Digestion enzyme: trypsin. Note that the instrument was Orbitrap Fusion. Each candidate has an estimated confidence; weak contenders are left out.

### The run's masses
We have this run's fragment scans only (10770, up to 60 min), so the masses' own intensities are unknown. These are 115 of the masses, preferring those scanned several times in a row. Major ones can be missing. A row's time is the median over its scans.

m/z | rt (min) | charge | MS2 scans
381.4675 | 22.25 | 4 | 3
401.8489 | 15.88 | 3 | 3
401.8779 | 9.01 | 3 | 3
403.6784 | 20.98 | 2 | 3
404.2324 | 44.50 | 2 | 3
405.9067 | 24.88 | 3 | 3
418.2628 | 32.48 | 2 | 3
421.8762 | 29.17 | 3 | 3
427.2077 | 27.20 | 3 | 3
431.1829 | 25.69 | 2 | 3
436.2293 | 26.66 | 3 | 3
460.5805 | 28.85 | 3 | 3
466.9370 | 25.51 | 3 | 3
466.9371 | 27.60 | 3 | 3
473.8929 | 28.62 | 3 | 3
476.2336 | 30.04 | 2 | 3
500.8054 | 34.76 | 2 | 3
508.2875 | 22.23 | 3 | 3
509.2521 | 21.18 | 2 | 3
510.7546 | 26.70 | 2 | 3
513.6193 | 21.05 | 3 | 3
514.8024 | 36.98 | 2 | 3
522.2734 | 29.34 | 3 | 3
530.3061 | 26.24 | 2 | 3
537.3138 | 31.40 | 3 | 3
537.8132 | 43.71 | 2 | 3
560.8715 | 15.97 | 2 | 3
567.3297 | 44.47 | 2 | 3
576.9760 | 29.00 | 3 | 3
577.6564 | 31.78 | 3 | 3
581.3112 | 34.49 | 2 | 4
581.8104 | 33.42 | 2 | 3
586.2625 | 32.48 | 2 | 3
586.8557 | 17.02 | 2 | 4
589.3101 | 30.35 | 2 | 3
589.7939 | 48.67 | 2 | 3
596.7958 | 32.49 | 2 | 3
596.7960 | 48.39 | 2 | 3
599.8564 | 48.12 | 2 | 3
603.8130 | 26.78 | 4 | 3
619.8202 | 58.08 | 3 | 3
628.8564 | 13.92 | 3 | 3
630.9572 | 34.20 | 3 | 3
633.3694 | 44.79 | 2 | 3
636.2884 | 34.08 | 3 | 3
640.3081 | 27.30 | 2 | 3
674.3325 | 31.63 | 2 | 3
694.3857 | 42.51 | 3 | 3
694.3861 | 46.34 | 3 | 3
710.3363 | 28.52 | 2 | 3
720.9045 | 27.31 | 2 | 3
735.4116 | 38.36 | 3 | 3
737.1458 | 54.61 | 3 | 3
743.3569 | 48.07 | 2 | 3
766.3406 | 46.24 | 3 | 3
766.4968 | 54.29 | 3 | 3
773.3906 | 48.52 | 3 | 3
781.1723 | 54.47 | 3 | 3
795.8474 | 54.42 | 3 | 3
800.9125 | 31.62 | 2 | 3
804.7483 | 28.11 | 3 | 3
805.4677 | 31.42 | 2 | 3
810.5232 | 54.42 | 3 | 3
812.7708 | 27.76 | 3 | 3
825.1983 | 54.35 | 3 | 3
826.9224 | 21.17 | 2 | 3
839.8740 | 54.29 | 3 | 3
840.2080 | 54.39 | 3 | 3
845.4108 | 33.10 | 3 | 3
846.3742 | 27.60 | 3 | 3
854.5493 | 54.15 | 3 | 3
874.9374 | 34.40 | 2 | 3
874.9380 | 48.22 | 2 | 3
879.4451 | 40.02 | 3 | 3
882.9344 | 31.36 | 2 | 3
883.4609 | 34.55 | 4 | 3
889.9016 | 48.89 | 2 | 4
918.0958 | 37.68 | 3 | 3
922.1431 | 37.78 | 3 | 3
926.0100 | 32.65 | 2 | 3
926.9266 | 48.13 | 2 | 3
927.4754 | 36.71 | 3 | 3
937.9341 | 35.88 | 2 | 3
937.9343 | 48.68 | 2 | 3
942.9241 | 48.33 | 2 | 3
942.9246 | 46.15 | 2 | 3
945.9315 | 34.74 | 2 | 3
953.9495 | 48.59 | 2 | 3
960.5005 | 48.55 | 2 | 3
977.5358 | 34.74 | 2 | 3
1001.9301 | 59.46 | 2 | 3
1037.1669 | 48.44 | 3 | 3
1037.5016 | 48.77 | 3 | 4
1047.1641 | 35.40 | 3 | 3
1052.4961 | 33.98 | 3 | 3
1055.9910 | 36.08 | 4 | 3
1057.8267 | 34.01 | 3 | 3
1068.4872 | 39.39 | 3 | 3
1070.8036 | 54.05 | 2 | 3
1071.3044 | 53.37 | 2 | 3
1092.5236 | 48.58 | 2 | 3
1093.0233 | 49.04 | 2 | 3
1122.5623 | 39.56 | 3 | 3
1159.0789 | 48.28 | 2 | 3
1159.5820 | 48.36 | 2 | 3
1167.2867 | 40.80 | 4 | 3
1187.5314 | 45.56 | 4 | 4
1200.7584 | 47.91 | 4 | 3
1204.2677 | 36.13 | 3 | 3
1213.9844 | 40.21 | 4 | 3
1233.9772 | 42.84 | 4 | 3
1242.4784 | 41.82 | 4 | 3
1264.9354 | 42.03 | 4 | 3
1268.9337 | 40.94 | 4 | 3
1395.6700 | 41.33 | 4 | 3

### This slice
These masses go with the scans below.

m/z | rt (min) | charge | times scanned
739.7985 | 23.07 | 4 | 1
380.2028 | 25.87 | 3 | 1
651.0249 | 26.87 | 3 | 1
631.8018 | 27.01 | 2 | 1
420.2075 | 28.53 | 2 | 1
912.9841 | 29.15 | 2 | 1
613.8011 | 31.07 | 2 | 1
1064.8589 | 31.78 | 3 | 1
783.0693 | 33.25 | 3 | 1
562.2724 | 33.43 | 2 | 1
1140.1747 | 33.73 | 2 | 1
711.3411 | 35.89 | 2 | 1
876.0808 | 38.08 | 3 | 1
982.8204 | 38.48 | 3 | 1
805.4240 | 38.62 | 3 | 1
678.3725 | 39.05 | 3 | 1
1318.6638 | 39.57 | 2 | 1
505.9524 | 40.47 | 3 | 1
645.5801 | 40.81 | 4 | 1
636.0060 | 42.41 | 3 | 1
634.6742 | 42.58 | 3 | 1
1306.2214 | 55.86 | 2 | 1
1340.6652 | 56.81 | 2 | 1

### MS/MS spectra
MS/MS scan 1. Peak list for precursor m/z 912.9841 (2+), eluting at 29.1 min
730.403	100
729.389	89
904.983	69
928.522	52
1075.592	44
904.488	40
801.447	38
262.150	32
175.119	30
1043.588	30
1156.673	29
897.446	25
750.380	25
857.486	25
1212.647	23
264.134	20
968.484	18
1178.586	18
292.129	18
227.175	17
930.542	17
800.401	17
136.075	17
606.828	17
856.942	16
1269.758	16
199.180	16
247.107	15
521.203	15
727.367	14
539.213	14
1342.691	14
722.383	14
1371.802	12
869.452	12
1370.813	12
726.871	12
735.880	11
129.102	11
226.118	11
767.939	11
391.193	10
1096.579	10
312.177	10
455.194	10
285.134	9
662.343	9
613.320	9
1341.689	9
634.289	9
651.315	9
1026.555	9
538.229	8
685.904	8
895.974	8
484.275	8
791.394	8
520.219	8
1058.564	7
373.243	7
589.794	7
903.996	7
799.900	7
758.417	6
Assignment: LLEQEHFAKPQIESR (prob. 99%)
Annotation:
y1	175.119
a2	199.180
int PQ	226.118
b2	227.175
y2	262.150
int HF	285.134
y3	391.193
b4	484.275
y10++	606.828
b5	613.320
y11-H2O++	662.343
a6	722.383
y12-NH3++	726.871
y12-NH3++ 13C	727.367
y6	729.389
b6	750.380
y13-NH3++	791.394
y13++	799.900
y7	857.486
a7	869.452
b7	897.446
y8	928.522
b8	968.484
y9-NH3	1058.564
y9	1075.592
b9	1096.579
y10	1212.647
y11	1341.689
y11 13C	1342.691

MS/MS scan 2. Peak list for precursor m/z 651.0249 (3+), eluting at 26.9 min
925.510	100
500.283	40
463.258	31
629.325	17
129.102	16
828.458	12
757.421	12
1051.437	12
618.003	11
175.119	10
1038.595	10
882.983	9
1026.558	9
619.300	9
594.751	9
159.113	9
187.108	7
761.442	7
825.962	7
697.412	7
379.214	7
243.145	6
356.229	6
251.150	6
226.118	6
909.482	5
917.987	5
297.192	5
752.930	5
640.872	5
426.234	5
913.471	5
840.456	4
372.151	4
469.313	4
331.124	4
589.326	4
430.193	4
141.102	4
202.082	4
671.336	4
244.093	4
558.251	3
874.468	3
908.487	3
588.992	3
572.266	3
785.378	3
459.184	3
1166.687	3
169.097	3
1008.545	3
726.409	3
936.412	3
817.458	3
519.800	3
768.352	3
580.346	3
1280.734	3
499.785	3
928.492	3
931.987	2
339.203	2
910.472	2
Assignment: VSNEQLNKIPAKEPVER (prob. 99%)
Annotation:
a2	159.113
b2-H2O	169.097
y1	175.119
b2	187.108
int SN	202.082
int NK	243.145
int NE	244.093
int PAK	297.192
int SNE	331.124
int LNK	356.229
int NEQ	372.151
y6++	379.214
int PAKE	426.234
b4	430.193
int SNEQ	459.184
y8++	463.258
int LNKI	469.313
y4	500.283
y9++	519.800
b5	558.251
y15+++	588.992
y15+++ 13C	589.326
y16+++	618.003
y5	629.325
y11++	640.872
b6	671.336
y12++	697.412
y13-NH3++	752.930
y6	757.421
y13++	761.442
b7-NH3	768.352
b7	785.378
y14++	825.962
y7	828.458
y15-NH3++	874.468
y15++	882.983
y8-NH3	908.487
b8	913.471
y16-NH3++	917.987
y8	925.510
b9-H2O	1008.545
b9	1026.558
y9	1038.595
y10	1166.687
y11	1280.734

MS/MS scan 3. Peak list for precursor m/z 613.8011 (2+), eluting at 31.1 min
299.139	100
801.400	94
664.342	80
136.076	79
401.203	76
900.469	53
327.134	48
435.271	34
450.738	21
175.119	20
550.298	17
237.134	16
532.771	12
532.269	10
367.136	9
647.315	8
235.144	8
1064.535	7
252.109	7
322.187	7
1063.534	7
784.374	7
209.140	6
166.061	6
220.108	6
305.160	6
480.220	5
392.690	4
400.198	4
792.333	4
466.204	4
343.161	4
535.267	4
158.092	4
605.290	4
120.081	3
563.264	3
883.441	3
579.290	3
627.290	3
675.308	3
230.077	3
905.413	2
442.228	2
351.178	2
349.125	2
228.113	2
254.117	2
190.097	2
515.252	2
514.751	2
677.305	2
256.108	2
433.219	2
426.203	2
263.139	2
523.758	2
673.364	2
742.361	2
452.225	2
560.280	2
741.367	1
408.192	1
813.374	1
Assignment: YYVHNDIFR (prob. 99%)
Annotation:
imm. F	120.081
imm. Y	136.076
y1-NH3	158.092
y1	175.119
int VH-CO	209.140
int ND	230.077
int YV-CO	235.144
int VH	237.134
int HN	252.109
int YV	263.139
a2	299.139
y2-NH3	305.160
y2	322.187
b2	327.134
int NDI	343.161
int VHN	351.178
int HND	367.136
y6-NH3++	392.690
int YVH	400.198
y6++	401.203
b3-H2O	408.192
b3	426.203
y3	435.271
y7-NH3++	442.228
y7++	450.738
int VHND	466.204
int HNDI	480.220
y8-NH3++	523.758
y8++	532.269
y8++ 13C	532.771
a4	535.267
y4	550.298
b4	563.264
precursor-NH3++	605.290
y5-NH3	647.315
y5	664.342
b5	677.305
y6-NH3	784.374
b6	792.333
y6	801.400
y7-NH3	883.441
y7	900.469
b7	905.413
y8	1063.534
y8 13C	1064.535

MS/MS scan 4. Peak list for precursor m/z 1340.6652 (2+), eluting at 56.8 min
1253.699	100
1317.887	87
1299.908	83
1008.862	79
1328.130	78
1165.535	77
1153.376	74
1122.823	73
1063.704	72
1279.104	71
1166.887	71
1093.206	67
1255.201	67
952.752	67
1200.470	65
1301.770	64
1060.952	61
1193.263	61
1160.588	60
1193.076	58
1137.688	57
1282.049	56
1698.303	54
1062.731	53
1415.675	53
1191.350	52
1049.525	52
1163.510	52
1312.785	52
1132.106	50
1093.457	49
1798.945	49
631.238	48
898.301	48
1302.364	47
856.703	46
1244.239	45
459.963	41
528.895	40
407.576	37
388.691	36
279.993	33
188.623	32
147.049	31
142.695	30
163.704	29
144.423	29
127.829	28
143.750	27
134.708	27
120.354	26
Assignment: no reliable match

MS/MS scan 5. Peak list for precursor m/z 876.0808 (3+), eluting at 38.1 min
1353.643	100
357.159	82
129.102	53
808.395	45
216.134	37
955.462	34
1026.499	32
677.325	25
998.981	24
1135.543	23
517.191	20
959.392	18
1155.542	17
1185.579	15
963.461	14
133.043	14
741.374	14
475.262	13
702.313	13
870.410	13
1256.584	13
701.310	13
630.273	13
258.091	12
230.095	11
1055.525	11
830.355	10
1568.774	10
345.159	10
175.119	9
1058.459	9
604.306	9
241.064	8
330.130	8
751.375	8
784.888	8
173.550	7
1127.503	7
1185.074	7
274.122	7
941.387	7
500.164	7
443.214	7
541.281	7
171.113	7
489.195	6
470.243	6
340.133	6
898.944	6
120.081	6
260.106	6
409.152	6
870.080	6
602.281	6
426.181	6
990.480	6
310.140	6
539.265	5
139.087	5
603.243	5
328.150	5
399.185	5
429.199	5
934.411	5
Assignment: C(cam)PVC(cam)LAEEVSKPTEAFGFEQATR (prob. 99%)
Annotation:
imm. F	120.081
a1	133.043
y1	175.119
int SK	216.134
a2	230.095
b2	258.091
int VC(cam)	260.106
int C(cam)L	274.122
int PTE-H2O	310.140
int PTE	328.150
int AEE	330.130
int C(cam)LA	345.159
b3	357.159
int PTEA	399.185
int AEEV	429.199
int LAEE	443.214
int PVC(cam)L	470.243
y4	475.262
a4	489.195
b4	517.191
int PVC(cam)LA	541.281
a5	602.281
y5	604.306
b5	630.273
y12++	677.325
b6	701.310
y13++	741.374
y6	751.375
y14++	784.888
y7	808.395
b7	830.355
precursor-H2O+++	870.080
precursor-NH3+++	870.410
y16++	898.944
b8-H2O	941.387
y8	955.462
b8	959.392
y17++	963.461
y18++	998.981
y9	1026.499
y19++	1055.525
b9	1058.459
y20++	1135.543
y10	1155.542
y21++	1185.074
y21++ 13C	1185.579
y11	1256.584
y12	1353.643
y14	1568.774

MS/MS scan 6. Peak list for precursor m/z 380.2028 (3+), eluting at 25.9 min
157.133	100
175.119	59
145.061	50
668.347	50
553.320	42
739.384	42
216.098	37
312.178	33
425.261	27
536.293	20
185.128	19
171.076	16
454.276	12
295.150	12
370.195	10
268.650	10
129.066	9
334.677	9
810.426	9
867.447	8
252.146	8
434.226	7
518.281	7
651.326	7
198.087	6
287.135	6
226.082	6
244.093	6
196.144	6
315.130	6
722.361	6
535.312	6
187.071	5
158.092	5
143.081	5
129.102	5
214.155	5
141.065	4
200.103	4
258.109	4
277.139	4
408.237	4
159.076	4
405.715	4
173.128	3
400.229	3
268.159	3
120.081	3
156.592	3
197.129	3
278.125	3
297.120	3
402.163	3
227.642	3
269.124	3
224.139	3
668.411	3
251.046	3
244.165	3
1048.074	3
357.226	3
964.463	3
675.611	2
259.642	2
Assignment: ALSGAADQLHR (prob. 99%)
Annotation:
int GA	129.066
int AA	143.081
int SG	145.061
y2++	156.592
a2	157.133
y1-NH3	158.092
int AD-CO	159.076
y1	175.119
b2	185.128
int AD	187.071
int SGA-H2O	198.087
int GAA	200.103
int SGA	216.098
int DQ	244.093
a3	244.165
int AAD	258.109
y4-NH3++	268.650
int SGAA	287.135
y2-NH3	295.150
y2	312.178
int ADQ	315.130
y5++	334.677
y6++	370.195
y7++	405.715
y3-NH3	408.237
y3	425.261
y8++	434.226
y4-H2O	535.312
y4-NH3	536.293
y4	553.320
y5-NH3	651.326
y5	668.347
y6-NH3	722.361
y6	739.384
y7	810.426
y8	867.447

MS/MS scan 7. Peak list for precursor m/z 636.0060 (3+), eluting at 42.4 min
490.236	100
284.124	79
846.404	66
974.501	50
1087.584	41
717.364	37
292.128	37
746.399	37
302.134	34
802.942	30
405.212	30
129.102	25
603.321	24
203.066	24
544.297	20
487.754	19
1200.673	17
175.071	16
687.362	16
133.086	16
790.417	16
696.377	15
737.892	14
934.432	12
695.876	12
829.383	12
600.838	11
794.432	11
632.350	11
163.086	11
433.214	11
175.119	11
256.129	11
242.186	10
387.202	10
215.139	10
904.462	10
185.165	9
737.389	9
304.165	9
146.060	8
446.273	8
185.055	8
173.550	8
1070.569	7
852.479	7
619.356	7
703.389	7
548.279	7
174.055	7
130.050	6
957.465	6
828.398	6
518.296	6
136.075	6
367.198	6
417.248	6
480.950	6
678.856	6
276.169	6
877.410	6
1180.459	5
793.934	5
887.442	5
Assignment: DSVLTW(kyn)LLKENLGGNSR (prob. 90%)
Annotation:
a2	175.071
y1	175.119
b2-H2O	185.055
b2	203.066
int LT	215.139
int LK	242.186
int W(kyn)L-CO	276.169
b3-H2O	284.124
int TW(kyn)	292.128
b3	302.134
int W(kyn)L	304.165
int LTW(kyn)-H2O	387.202
int LTW(kyn)	405.212
int W(kyn)LL	417.248
y4	433.214
y9++	487.754
y5	490.236
int LTW(kyn)L	518.296
y10++	544.297
y11++	600.838
y6	603.321
y12-NH3++	687.362
y12++	695.876
y12++ 13C	696.377
y7	717.364
y13-NH3++	737.892
y13++	746.399
y14-H2O++	793.934
y14-NH3++	794.432
y14++	802.942
y8-H2O	828.398
y8-NH3	829.383
y8	846.404
y15++	852.479
y9-NH3	957.465
y9	974.501
y10	1087.584
y11	1200.673

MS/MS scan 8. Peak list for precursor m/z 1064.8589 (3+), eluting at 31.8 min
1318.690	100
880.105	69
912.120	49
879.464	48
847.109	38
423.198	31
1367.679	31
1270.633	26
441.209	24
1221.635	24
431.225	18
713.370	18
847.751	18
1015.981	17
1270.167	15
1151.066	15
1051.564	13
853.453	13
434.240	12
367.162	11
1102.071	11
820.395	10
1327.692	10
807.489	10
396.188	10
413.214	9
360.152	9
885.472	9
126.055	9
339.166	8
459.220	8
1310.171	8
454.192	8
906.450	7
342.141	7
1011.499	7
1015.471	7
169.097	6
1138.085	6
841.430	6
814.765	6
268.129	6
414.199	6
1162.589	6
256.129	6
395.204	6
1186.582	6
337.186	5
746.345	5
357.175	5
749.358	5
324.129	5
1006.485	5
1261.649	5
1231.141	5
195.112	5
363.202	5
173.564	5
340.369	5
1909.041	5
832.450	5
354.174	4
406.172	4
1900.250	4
Assignment: GGSTGVPPPAAPAMIEQEKRS(ph)PLQPQQQGR (prob. 80%)
Annotation:
int PPAA	337.186
b5-H2O	342.141
b5	360.152
int PPPA	363.202
a6	431.225
int PPPAA	434.240
b6-H2O	441.209
b6	459.220
y6	713.370
y7	841.430
y9	1051.564
y19-H3PO4++	1102.071
y19++	1151.066
y20++	1186.582
y22-H3PO4++	1221.635
y23-H3PO4++	1270.167
y22++	1270.633
y24-H3PO4++	1318.690
y24++	1367.679

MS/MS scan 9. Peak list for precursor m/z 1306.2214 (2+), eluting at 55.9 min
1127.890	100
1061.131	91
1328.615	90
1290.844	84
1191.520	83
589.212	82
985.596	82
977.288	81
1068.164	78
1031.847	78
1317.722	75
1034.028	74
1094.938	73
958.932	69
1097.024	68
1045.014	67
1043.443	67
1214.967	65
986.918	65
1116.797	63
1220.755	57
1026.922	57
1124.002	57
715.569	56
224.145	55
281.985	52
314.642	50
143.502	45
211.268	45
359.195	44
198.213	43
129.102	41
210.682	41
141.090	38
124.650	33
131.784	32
Assignment: unassigned

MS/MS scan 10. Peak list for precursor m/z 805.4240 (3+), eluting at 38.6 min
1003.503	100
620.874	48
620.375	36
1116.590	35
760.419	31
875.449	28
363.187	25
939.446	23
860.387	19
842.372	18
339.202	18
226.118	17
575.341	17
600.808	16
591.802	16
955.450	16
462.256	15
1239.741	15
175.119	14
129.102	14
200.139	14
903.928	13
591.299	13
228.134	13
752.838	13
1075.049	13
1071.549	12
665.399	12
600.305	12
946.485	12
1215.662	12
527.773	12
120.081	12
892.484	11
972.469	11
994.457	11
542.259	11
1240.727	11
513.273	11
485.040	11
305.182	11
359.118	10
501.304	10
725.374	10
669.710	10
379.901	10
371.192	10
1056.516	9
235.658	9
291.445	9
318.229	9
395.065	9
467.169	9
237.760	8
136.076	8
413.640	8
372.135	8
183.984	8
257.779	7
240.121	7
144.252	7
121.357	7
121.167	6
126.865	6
Assignment: QDDFKPQIVQVIGADGQIVSEK (prob. 99%)
Annotation:
imm. F	120.081
y1-H2O	129.102
int VQ-CO	200.139
int PQ	226.118
int VQ	228.134
int PQI	339.202
b3	359.118
y3	363.187
y4	462.256
y5	575.341
b10-H2O++	591.299
b10-H2O++ 13C	591.802
b10++	600.305
b10++ 13C	600.808
int PQIVQV	665.399
y7	760.419
b7-NH3	842.372
y8	875.449
y9	946.485
b8-NH3	955.450
b8	972.469
y10	1003.503
b9	1071.549
y11	1116.590
y12	1215.662

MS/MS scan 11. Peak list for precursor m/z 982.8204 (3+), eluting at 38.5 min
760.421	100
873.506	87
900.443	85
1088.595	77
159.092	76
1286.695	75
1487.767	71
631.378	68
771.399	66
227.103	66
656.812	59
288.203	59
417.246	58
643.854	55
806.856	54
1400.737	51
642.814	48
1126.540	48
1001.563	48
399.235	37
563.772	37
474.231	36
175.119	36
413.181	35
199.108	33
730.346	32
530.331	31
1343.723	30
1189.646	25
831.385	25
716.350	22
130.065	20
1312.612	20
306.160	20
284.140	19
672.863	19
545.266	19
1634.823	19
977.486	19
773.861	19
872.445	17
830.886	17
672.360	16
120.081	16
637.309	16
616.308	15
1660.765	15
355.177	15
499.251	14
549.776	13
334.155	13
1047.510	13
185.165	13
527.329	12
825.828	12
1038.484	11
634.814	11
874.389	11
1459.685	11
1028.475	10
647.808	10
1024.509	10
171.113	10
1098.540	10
Assignment: RLEKEDEPEWFSGGPTSQLETIELR (prob. 99%)
Annotation:
imm. F	120.081
imm. W	159.092
int PT-CO	171.113
y1	175.119
int PT	199.108
int EP	227.103
y2	288.203
int WF-CO	306.160
int WF	334.155
b3	399.235
int PEW	413.181
y3	417.246
b8++	499.251
b4	527.329
y4	530.331
b9++	563.772
y5	631.378
y11++	643.854
b10-H2O++	647.808
b10++	656.812
y12++	672.360
y12++ 13C	672.863
b11++	730.346
y6	760.421
b6	771.399
b12++	773.861
b14++	830.886
b14++ 13C	831.385
a7	872.445
y7	873.506
b7	900.443
y8	1001.563
b18-H2O++	1028.475
y9	1088.595
a9	1098.540
b9	1126.540
y10	1189.646
y11	1286.695
b10	1312.612
y12	1343.723
y13	1400.737
b11	1459.685
y14	1487.767
b14	1660.765
Looks chimeric with: VIPLAQDHEDENEEGGEVPWAPPEGSEAAEEAAPSDR (4+, m/z 982.69): y4 474.231, y5 545.266, y6 616.308, y8 874.389

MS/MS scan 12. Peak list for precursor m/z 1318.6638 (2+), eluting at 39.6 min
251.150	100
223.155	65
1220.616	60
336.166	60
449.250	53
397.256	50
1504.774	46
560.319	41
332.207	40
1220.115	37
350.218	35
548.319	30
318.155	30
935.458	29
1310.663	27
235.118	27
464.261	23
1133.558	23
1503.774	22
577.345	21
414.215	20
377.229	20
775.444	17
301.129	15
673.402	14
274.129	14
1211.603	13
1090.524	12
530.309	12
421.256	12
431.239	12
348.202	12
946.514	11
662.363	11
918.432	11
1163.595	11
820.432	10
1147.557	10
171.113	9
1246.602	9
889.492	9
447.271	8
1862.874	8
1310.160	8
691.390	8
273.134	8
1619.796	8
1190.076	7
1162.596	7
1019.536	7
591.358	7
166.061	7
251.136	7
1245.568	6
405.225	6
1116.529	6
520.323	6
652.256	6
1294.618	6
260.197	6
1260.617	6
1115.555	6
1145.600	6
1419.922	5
Assignment: TPHLVNLNEDPLMSEC(cam)LLYHIK (prob. 99%)
Annotation:
a2	171.113
y2	260.197
b3-H2O	318.155
b3	336.166
int PHL	348.202
int HLV	350.218
y3	397.256
int LYH	414.215
a4	421.256
b4-H2O	431.239
int PHLV	447.271
b4	449.250
int HLVN	464.261
a5	520.323
b5-H2O	530.309
b5	548.319
y4	560.319
b6	662.363
y5	673.402
b7	775.444
b8	889.492
y7	946.514
b10-H2O	1115.555
b10-NH3	1116.529
b10	1133.558
y9	1162.596
precursor-NH3++	1310.160
y12	1503.774

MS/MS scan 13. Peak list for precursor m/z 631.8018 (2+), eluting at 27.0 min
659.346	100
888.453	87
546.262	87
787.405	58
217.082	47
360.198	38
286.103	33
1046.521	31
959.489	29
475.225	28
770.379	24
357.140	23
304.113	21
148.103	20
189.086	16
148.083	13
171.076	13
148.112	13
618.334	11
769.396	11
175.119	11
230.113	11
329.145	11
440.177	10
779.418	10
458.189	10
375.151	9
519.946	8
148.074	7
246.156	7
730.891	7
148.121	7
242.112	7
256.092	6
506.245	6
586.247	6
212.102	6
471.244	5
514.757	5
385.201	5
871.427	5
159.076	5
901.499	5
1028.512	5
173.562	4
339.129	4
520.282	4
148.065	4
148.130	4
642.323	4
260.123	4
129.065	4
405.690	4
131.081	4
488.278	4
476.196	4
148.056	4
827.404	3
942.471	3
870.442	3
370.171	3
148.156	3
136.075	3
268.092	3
Assignment: TDSATQLADNAR (prob. 99%)
Annotation:
int SA-CO	131.081
int SA	159.076
y1	175.119
a2	189.086
int TQ-H2O	212.102
b2	217.082
int TQ	230.113
int SAT-H2O	242.112
y2	246.156
int SAT	260.123
b3-H2O	286.103
b3	304.113
b4-H2O	357.140
y3	360.198
b4	375.151
y7-H2O++	385.201
b5-H2O	458.189
y9-H2O++	471.244
y4	475.225
b5	476.196
y10-H2O++	514.757
y5	546.262
b6-H2O	586.247
y6-NH3	642.323
y6	659.346
y7-H2O	769.396
y7	787.405
y8-H2O	870.442
y8-NH3	871.427
y8	888.453
y9-NH3	942.471
y9	959.489
y10-H2O	1028.512
y10	1046.521

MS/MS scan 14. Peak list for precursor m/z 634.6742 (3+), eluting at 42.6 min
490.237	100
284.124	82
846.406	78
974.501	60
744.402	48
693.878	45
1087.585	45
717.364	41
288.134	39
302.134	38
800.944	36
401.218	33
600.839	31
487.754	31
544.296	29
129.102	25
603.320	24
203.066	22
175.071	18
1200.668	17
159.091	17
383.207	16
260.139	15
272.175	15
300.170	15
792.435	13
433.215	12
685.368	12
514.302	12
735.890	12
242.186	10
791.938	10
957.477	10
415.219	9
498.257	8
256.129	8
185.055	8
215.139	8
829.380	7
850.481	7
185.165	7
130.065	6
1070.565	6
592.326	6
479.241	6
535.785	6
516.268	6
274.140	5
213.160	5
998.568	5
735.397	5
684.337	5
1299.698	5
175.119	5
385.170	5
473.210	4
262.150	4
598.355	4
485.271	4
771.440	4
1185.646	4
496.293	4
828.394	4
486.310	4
Compared with scan 7, this peptide measures about 4.00 Da lighter. Recurring here: that scan's y7, y8, y9, y9++, y10, y10++, y11 and y11++. Moved by the same mass, divided by the ion's charge: that scan's y12++ to 693.878, y13++ to 744.402, y14++ to 800.944, y15++ to 850.481.
Assignment: DSVLTWLLKENLGGNSR (prob. 99%)
Annotation:
imm. W	159.091
a2	175.071
y1	175.119
b2-H2O	185.055
int VL-CO	185.165
b2	203.066
int VL	213.160
int LT	215.139
int LK	242.186
int TW-CO	260.139
y2	262.150
int WL-CO	272.175
a3	274.140
b3-H2O	284.124
int TW	288.134
int WL	300.170
b3	302.134
int LTW-H2O	383.207
int LTW	401.218
b4	415.219
y4	433.215
y5-NH3	473.210
y9-NH3++	479.241
int LKEN	485.271
y9++	487.754
y5	490.237
b5-H2O	498.257
int LTWL	514.302
b5	516.268
y10-NH3++	535.785
y10++	544.296
y11-NH3++	592.326
y11++	600.839
y6	603.320
b6-H2O	684.337
y12-NH3++	685.368
y12++	693.878
y7	717.364
b13++	735.397
y13-NH3++	735.890
y13++	744.402
y14-H2O++	791.938
y14-NH3++	792.435
y14++	800.944
y8-H2O	828.394
y8-NH3	829.380
y8	846.406
y15++	850.481
y9-NH3	957.477
y9	974.501
y10-NH3	1070.565
y10	1087.585
b10	1185.646
y11	1200.668
b11	1299.698

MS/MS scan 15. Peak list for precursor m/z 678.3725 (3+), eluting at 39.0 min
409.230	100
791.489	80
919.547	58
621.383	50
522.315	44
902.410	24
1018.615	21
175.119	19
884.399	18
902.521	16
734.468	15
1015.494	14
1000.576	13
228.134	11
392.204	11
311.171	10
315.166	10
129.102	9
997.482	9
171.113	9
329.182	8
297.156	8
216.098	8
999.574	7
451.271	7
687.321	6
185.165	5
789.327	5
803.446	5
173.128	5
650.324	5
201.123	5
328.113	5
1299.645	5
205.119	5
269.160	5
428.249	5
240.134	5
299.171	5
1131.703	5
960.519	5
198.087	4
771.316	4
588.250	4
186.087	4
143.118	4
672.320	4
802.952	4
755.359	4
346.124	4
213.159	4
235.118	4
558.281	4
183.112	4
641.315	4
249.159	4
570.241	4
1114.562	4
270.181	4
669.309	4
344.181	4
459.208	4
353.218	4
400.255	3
Assignment: IGGTVEDTELVQGLVIPHR (prob. 99%)
Annotation:
a2	143.118
b2	171.113
int TV-CO	173.128
y1	175.119
int TV-H2O	183.112
int LV-CO	185.165
int QG	186.087
int GGT-H2O	198.087
int TV	201.123
y3++	205.119
int LV	213.159
int GGT	216.098
b3	228.134
int PH	235.118
int GLV	270.181
int QGL	299.171
b4-H2O	311.171
int GGTV	315.166
int EDT-H2O	328.113
b4	329.182
int TEL	344.181
int EDT	346.124
y3-NH3	392.204
a5	400.255
y3	409.230
b5	428.249
int DTEL	459.208
y4	522.315
y5	621.383
b7	672.320
y6	734.468
b8-H2O	755.359
y7	791.489
b9-H2O	884.399
b9	902.410
y8-NH3	902.521
y8	919.547
y18++	960.519
b10-H2O	997.482
b10	1015.494
y9	1018.615
b11	1114.562
y10	1131.703
b13	1299.645

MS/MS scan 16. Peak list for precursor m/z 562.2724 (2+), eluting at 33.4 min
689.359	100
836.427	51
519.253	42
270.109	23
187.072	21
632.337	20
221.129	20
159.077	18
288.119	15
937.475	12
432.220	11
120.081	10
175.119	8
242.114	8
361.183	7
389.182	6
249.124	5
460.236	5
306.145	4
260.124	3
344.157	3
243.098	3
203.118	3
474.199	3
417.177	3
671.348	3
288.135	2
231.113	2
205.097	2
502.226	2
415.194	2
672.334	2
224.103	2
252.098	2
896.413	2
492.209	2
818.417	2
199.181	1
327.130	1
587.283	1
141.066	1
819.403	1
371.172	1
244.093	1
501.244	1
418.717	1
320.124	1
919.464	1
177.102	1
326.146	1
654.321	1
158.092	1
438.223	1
Assignment: DATFGLSAGER (prob. 99%)
Annotation:
imm. F	120.081
y1-NH3	158.092
a2	159.077
y1	175.119
int FG-CO	177.102
b2	187.072
int FG	205.097
int TF-CO	221.129
int TF-H2O	231.113
int TF	249.124
a3	260.124
b3-H2O	270.109
b3	288.119
int TFG-H2O	288.135
int TFG	306.145
y3-NH3	344.157
y3	361.183
y4-NH3	415.194
b4-H2O	417.177
y8++	418.717
y4	432.220
y9-H2O++	460.236
b5-H2O	474.199
b5	492.209
y5-H2O	501.244
y5-NH3	502.226
y5	519.253
b6-H2O	587.283
y6	632.337
y7-H2O	671.348
y7-NH3	672.334
y7	689.359
y8-H2O	818.417
y8-NH3	819.403
y8	836.427
y9-H2O	919.464
y9	937.475

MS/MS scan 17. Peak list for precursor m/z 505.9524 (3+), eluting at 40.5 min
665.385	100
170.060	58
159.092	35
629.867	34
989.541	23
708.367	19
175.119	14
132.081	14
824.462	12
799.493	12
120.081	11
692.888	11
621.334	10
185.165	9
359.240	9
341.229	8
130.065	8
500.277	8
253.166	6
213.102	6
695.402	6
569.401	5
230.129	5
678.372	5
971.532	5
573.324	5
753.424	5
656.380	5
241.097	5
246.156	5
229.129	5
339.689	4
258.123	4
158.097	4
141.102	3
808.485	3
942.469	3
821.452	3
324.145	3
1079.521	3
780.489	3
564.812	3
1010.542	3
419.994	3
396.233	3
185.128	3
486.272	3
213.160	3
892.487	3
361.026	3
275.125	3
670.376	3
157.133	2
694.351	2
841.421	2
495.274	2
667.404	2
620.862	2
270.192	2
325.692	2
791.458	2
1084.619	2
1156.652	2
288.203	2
Assignment: WALRPALSDFLAR (prob. 99%)
Annotation:
imm. F	120.081
int AL-CO	157.133
imm. W	159.092
y1	175.119
int AL	185.128
y2-NH3	229.129
a2	230.129
y2	246.156
b2	258.123
int LR	270.192
b6-NH3++	339.689
y3-H2O	341.229
y3	359.240
b7-NH3++	396.233
y9-H2O++	486.272
y9++	495.274
precursor-NH3+++	500.277
y10-NH3++	564.812
y10++	573.324
y11-H2O++	620.862
y5	621.334
y11++	629.867
y12-H2O++	656.380
y12++	665.385
a6	667.404
b6-NH3	678.372
b6	695.402
y6	708.367
a7	780.489
b7-NH3	791.458
b7	808.485
y7	821.452
y8	892.487
y9-H2O	971.532
y9	989.541
b9	1010.542

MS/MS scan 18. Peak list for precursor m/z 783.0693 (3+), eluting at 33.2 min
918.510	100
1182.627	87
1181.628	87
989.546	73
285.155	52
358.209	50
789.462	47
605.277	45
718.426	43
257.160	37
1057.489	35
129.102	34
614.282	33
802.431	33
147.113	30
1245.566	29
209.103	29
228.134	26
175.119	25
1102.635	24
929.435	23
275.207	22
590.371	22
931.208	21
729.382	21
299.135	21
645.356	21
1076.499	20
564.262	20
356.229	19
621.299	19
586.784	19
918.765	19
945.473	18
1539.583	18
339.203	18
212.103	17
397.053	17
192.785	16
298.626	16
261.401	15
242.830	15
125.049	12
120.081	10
Assignment: ESAVRQEEAGSTLAEAQAMLKK (prob. 90%)
Annotation:
y1-H2O	129.102
y1	147.113
y2	275.207
y5	590.371
b12-H2O++	614.282
y6	718.426
y7	789.462
y8	918.510
b8	929.435
y9	989.546
b10	1057.489
y10	1102.635
b12	1245.566

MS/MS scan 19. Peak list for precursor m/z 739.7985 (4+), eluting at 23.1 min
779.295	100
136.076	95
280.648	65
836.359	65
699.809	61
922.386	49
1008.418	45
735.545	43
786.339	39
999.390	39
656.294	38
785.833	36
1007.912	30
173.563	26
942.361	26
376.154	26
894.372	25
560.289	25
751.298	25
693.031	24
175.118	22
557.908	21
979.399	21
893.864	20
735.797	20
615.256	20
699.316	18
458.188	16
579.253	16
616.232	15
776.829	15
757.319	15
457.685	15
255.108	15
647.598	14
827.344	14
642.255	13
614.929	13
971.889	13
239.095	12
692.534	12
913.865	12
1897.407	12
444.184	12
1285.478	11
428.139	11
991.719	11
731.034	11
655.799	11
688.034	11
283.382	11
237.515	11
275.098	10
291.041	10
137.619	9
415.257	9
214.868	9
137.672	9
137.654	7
Assignment: GDDRDGYYGNGDTGDSHQQNEN(deam)GGRDR (prob. 95%)
Annotation:
imm. Y	136.076
y1	175.118
y5++	280.648
b4	444.184
y15+++	557.908
y5	560.289
y10-NH3++	579.253
y17+++	615.256
b6	616.232
y11++	656.294
y12++	699.809
precursor-NH3++++	735.545
precursor-NH3++++ 13C	735.797
a7	751.298
y13++	757.319
y14-H2O++	776.829
b7	779.295
y14++	785.833
y14++ 13C	786.339
y15-H2O++	827.344
y15++	836.359
y16++	893.864
y16++ 13C	894.372
y17-NH3++	913.865
y17++	922.386
b8	942.361
y18++	979.399
b9	999.390
y19++	1007.912
y19++ 13C	1008.418
b12	1285.478

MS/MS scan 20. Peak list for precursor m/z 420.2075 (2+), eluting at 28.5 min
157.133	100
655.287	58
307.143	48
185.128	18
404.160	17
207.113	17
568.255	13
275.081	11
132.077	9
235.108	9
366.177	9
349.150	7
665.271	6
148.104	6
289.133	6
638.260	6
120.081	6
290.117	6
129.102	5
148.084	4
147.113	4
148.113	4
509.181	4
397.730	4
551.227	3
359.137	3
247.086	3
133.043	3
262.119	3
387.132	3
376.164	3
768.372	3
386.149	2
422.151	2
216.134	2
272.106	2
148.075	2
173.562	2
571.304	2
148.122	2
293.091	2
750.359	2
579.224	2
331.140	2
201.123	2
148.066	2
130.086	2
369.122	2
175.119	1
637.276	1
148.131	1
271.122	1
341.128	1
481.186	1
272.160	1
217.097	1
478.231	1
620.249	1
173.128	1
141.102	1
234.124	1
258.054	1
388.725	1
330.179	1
Assignment: ALSFNC(cam)K (prob. 99%)
Annotation:
imm. F	120.081
y1-H2O	129.102
y1-NH3	130.086
imm. C(cam)	133.043
y1	147.113
a2	157.133
int LS-CO	173.128
b2	185.128
int LS	201.123
int SF-CO	207.113
int SF-H2O	217.097
int FN-CO	234.124
int SF	235.108
int NC(cam)-CO	247.086
int FN	262.119
b3	272.160
int NC(cam)	275.081
y2-H2O	289.133
y2-NH3	290.117
y2	307.143
int SFN-H2O	331.140
int SFN	349.150
y3-NH3	404.160
int FNC(cam)	422.151
int SFNC(cam)	509.181
y4-NH3	551.227
y4	568.255
y5-H2O	637.276
y5-NH3	638.260
y5	655.287
y6-H2O	750.359
y6	768.372

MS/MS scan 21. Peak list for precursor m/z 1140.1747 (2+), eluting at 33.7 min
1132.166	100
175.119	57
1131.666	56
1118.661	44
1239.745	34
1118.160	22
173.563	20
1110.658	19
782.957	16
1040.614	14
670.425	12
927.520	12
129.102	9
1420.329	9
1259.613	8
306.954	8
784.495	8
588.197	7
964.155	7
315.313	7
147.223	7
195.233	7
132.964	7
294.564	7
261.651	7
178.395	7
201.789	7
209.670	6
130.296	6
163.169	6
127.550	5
Assignment: LISSLREQLPPTTVQTIVKR (prob. 60%)
Annotation:
y1	175.119
b6	670.425
b8	927.520
b9	1040.614
precursor-NH3++	1131.666
precursor-NH3++ 13C	1132.166
y11	1239.745

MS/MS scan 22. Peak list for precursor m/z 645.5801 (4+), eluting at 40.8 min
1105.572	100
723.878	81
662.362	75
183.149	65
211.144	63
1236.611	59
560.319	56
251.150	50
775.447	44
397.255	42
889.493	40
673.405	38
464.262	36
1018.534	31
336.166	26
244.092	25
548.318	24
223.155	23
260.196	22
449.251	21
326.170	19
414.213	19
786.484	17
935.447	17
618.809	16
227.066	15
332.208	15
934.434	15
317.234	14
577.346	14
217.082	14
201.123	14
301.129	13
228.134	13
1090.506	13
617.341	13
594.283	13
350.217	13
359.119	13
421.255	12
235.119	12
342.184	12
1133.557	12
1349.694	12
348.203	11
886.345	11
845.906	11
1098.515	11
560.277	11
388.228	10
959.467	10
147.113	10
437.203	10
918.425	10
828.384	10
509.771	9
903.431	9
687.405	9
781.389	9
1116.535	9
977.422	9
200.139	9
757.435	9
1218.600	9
Relative to scan 12, this peptide measures about 57.02 Da lighter. Recurring here: that scan's b6, b7, b8, b10, y2, y3, y4 and y5. Moved by the same mass: that scan's y9 to 1105.572.
Assignment: TPHLVNLNEDPLMSECLLYHIK (prob. 99%)
Annotation:
y1	147.113
int PL-CO	183.149
int NL-CO	200.139
int PL	211.144
int SE	217.082
int HL-CO	223.155
int NL	228.134
int PH	235.119
int NE	244.092
int HL	251.150
y2	260.196
int YH	301.129
int DPL	326.170
b3	336.166
int PLM	342.184
int PHL	348.203
int HLV	350.217
int NED	359.119
b7++	388.228
y3	397.255
int LYH	414.213
a4	421.255
b4	449.251
int HLVN	464.262
b9++	509.771
b5	548.318
y4	560.319
y10++	618.809
b6	662.362
y5	673.405
y12++	723.878
b7-H2O	757.435
b7	775.447
b14++	781.389
y6	786.484
b15++	845.906
b8	889.493
y16++	959.467
b9	1018.534
y9	1105.572
b10-NH3	1116.535
b10	1133.557
y10-H2O	1218.600
y10	1236.611
y11	1349.694

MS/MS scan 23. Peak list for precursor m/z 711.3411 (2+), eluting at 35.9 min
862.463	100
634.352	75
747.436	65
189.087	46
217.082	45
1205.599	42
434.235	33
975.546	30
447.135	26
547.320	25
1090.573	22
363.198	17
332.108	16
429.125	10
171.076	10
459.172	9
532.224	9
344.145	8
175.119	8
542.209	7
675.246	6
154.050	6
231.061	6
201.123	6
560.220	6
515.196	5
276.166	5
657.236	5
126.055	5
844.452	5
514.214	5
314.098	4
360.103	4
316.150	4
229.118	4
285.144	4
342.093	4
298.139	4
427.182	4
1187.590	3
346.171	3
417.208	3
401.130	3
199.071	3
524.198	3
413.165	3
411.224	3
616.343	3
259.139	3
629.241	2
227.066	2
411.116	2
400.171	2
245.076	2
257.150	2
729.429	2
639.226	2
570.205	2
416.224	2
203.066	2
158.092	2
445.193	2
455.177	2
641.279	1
Assignment: SEDDLDLSIASTR (prob. 75%); alternatively SEDDLDLSLASTR (prob. 25%)
The sequence fits with Ile and with Leu.
Annotation (best match):
y1-NH3	158.092
y1	175.119
a2	189.087
b2-H2O	199.071
int LS	201.123
int DD-CO	203.066
b2	217.082
int ED-H2O	227.066
int DL	229.118
int DD	231.061
int ED	245.076
y2-NH3	259.139
y2	276.166
int DLS-H2O	298.139
b3-H2O	314.098
int DLS	316.150
b3	332.108
int EDD-H2O	342.093
int DDL	344.145
y3-NH3	346.171
int EDD	360.103
y3	363.198
y4-H2O	416.224
y4-NH3	417.208
b4-H2O	429.125
y4	434.235
b4	447.135
int DDLD	459.172
a5	532.224
b5-H2O	542.209
y5	547.320
b5	560.220
y6-H2O	616.343
y6	634.352
b6-H2O	657.236
b6	675.246
y7-H2O	729.429
y7	747.436
y8-H2O	844.452
y8	862.463
y9	975.546
y10	1090.573
y11-H2O	1187.590
y11	1205.599

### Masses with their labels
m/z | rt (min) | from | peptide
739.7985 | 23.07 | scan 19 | GDDRDGYYGNGDTGDSHQQNEN(deam)GGRDR
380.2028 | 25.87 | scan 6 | ALSGAADQLHR
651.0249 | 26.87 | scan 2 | VSNEQLNKIPAKEPVER
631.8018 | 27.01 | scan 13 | TDSATQLADNAR
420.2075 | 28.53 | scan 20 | ALSFNC(cam)K
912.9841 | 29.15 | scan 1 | LLEQEHFAKPQIESR
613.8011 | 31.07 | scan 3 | YYVHNDIFR
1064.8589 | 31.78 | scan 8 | GGSTGVPPPAAPAMIEQEKRS(ph)PLQPQQQGR (uncertain)
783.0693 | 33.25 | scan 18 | ESAVRQEEAGSTLAEAQAMLKK
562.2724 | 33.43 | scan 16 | DATFGLSAGER
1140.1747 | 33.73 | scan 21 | LISSLREQLPPTTVQTIVKR (uncertain)
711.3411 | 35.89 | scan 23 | SEDDLDLSIASTR (I or L uncertain)
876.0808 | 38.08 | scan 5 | C(cam)PVC(cam)LAEEVSKPTEAFGFEQATR
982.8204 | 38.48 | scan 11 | RLEKEDEPEWFSGGPTSQLETIELR
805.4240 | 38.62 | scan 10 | QDDFKPQIVQVIGADGQIVSEK
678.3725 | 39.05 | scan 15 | IGGTVEDTELVQGLVIPHR
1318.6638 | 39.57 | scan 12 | TPHLVNLNEDPLMSEC(cam)LLYHIK
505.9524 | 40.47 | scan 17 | WALRPALSDFLAR
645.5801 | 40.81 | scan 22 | TPHLVNLNEDPLMSECLLYHIK
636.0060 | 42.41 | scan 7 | DSVLTW(kyn)LLKENLGGNSR
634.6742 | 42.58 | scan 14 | DSVLTWLLKENLGGNSR
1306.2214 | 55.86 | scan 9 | not assigned
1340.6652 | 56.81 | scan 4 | not assigned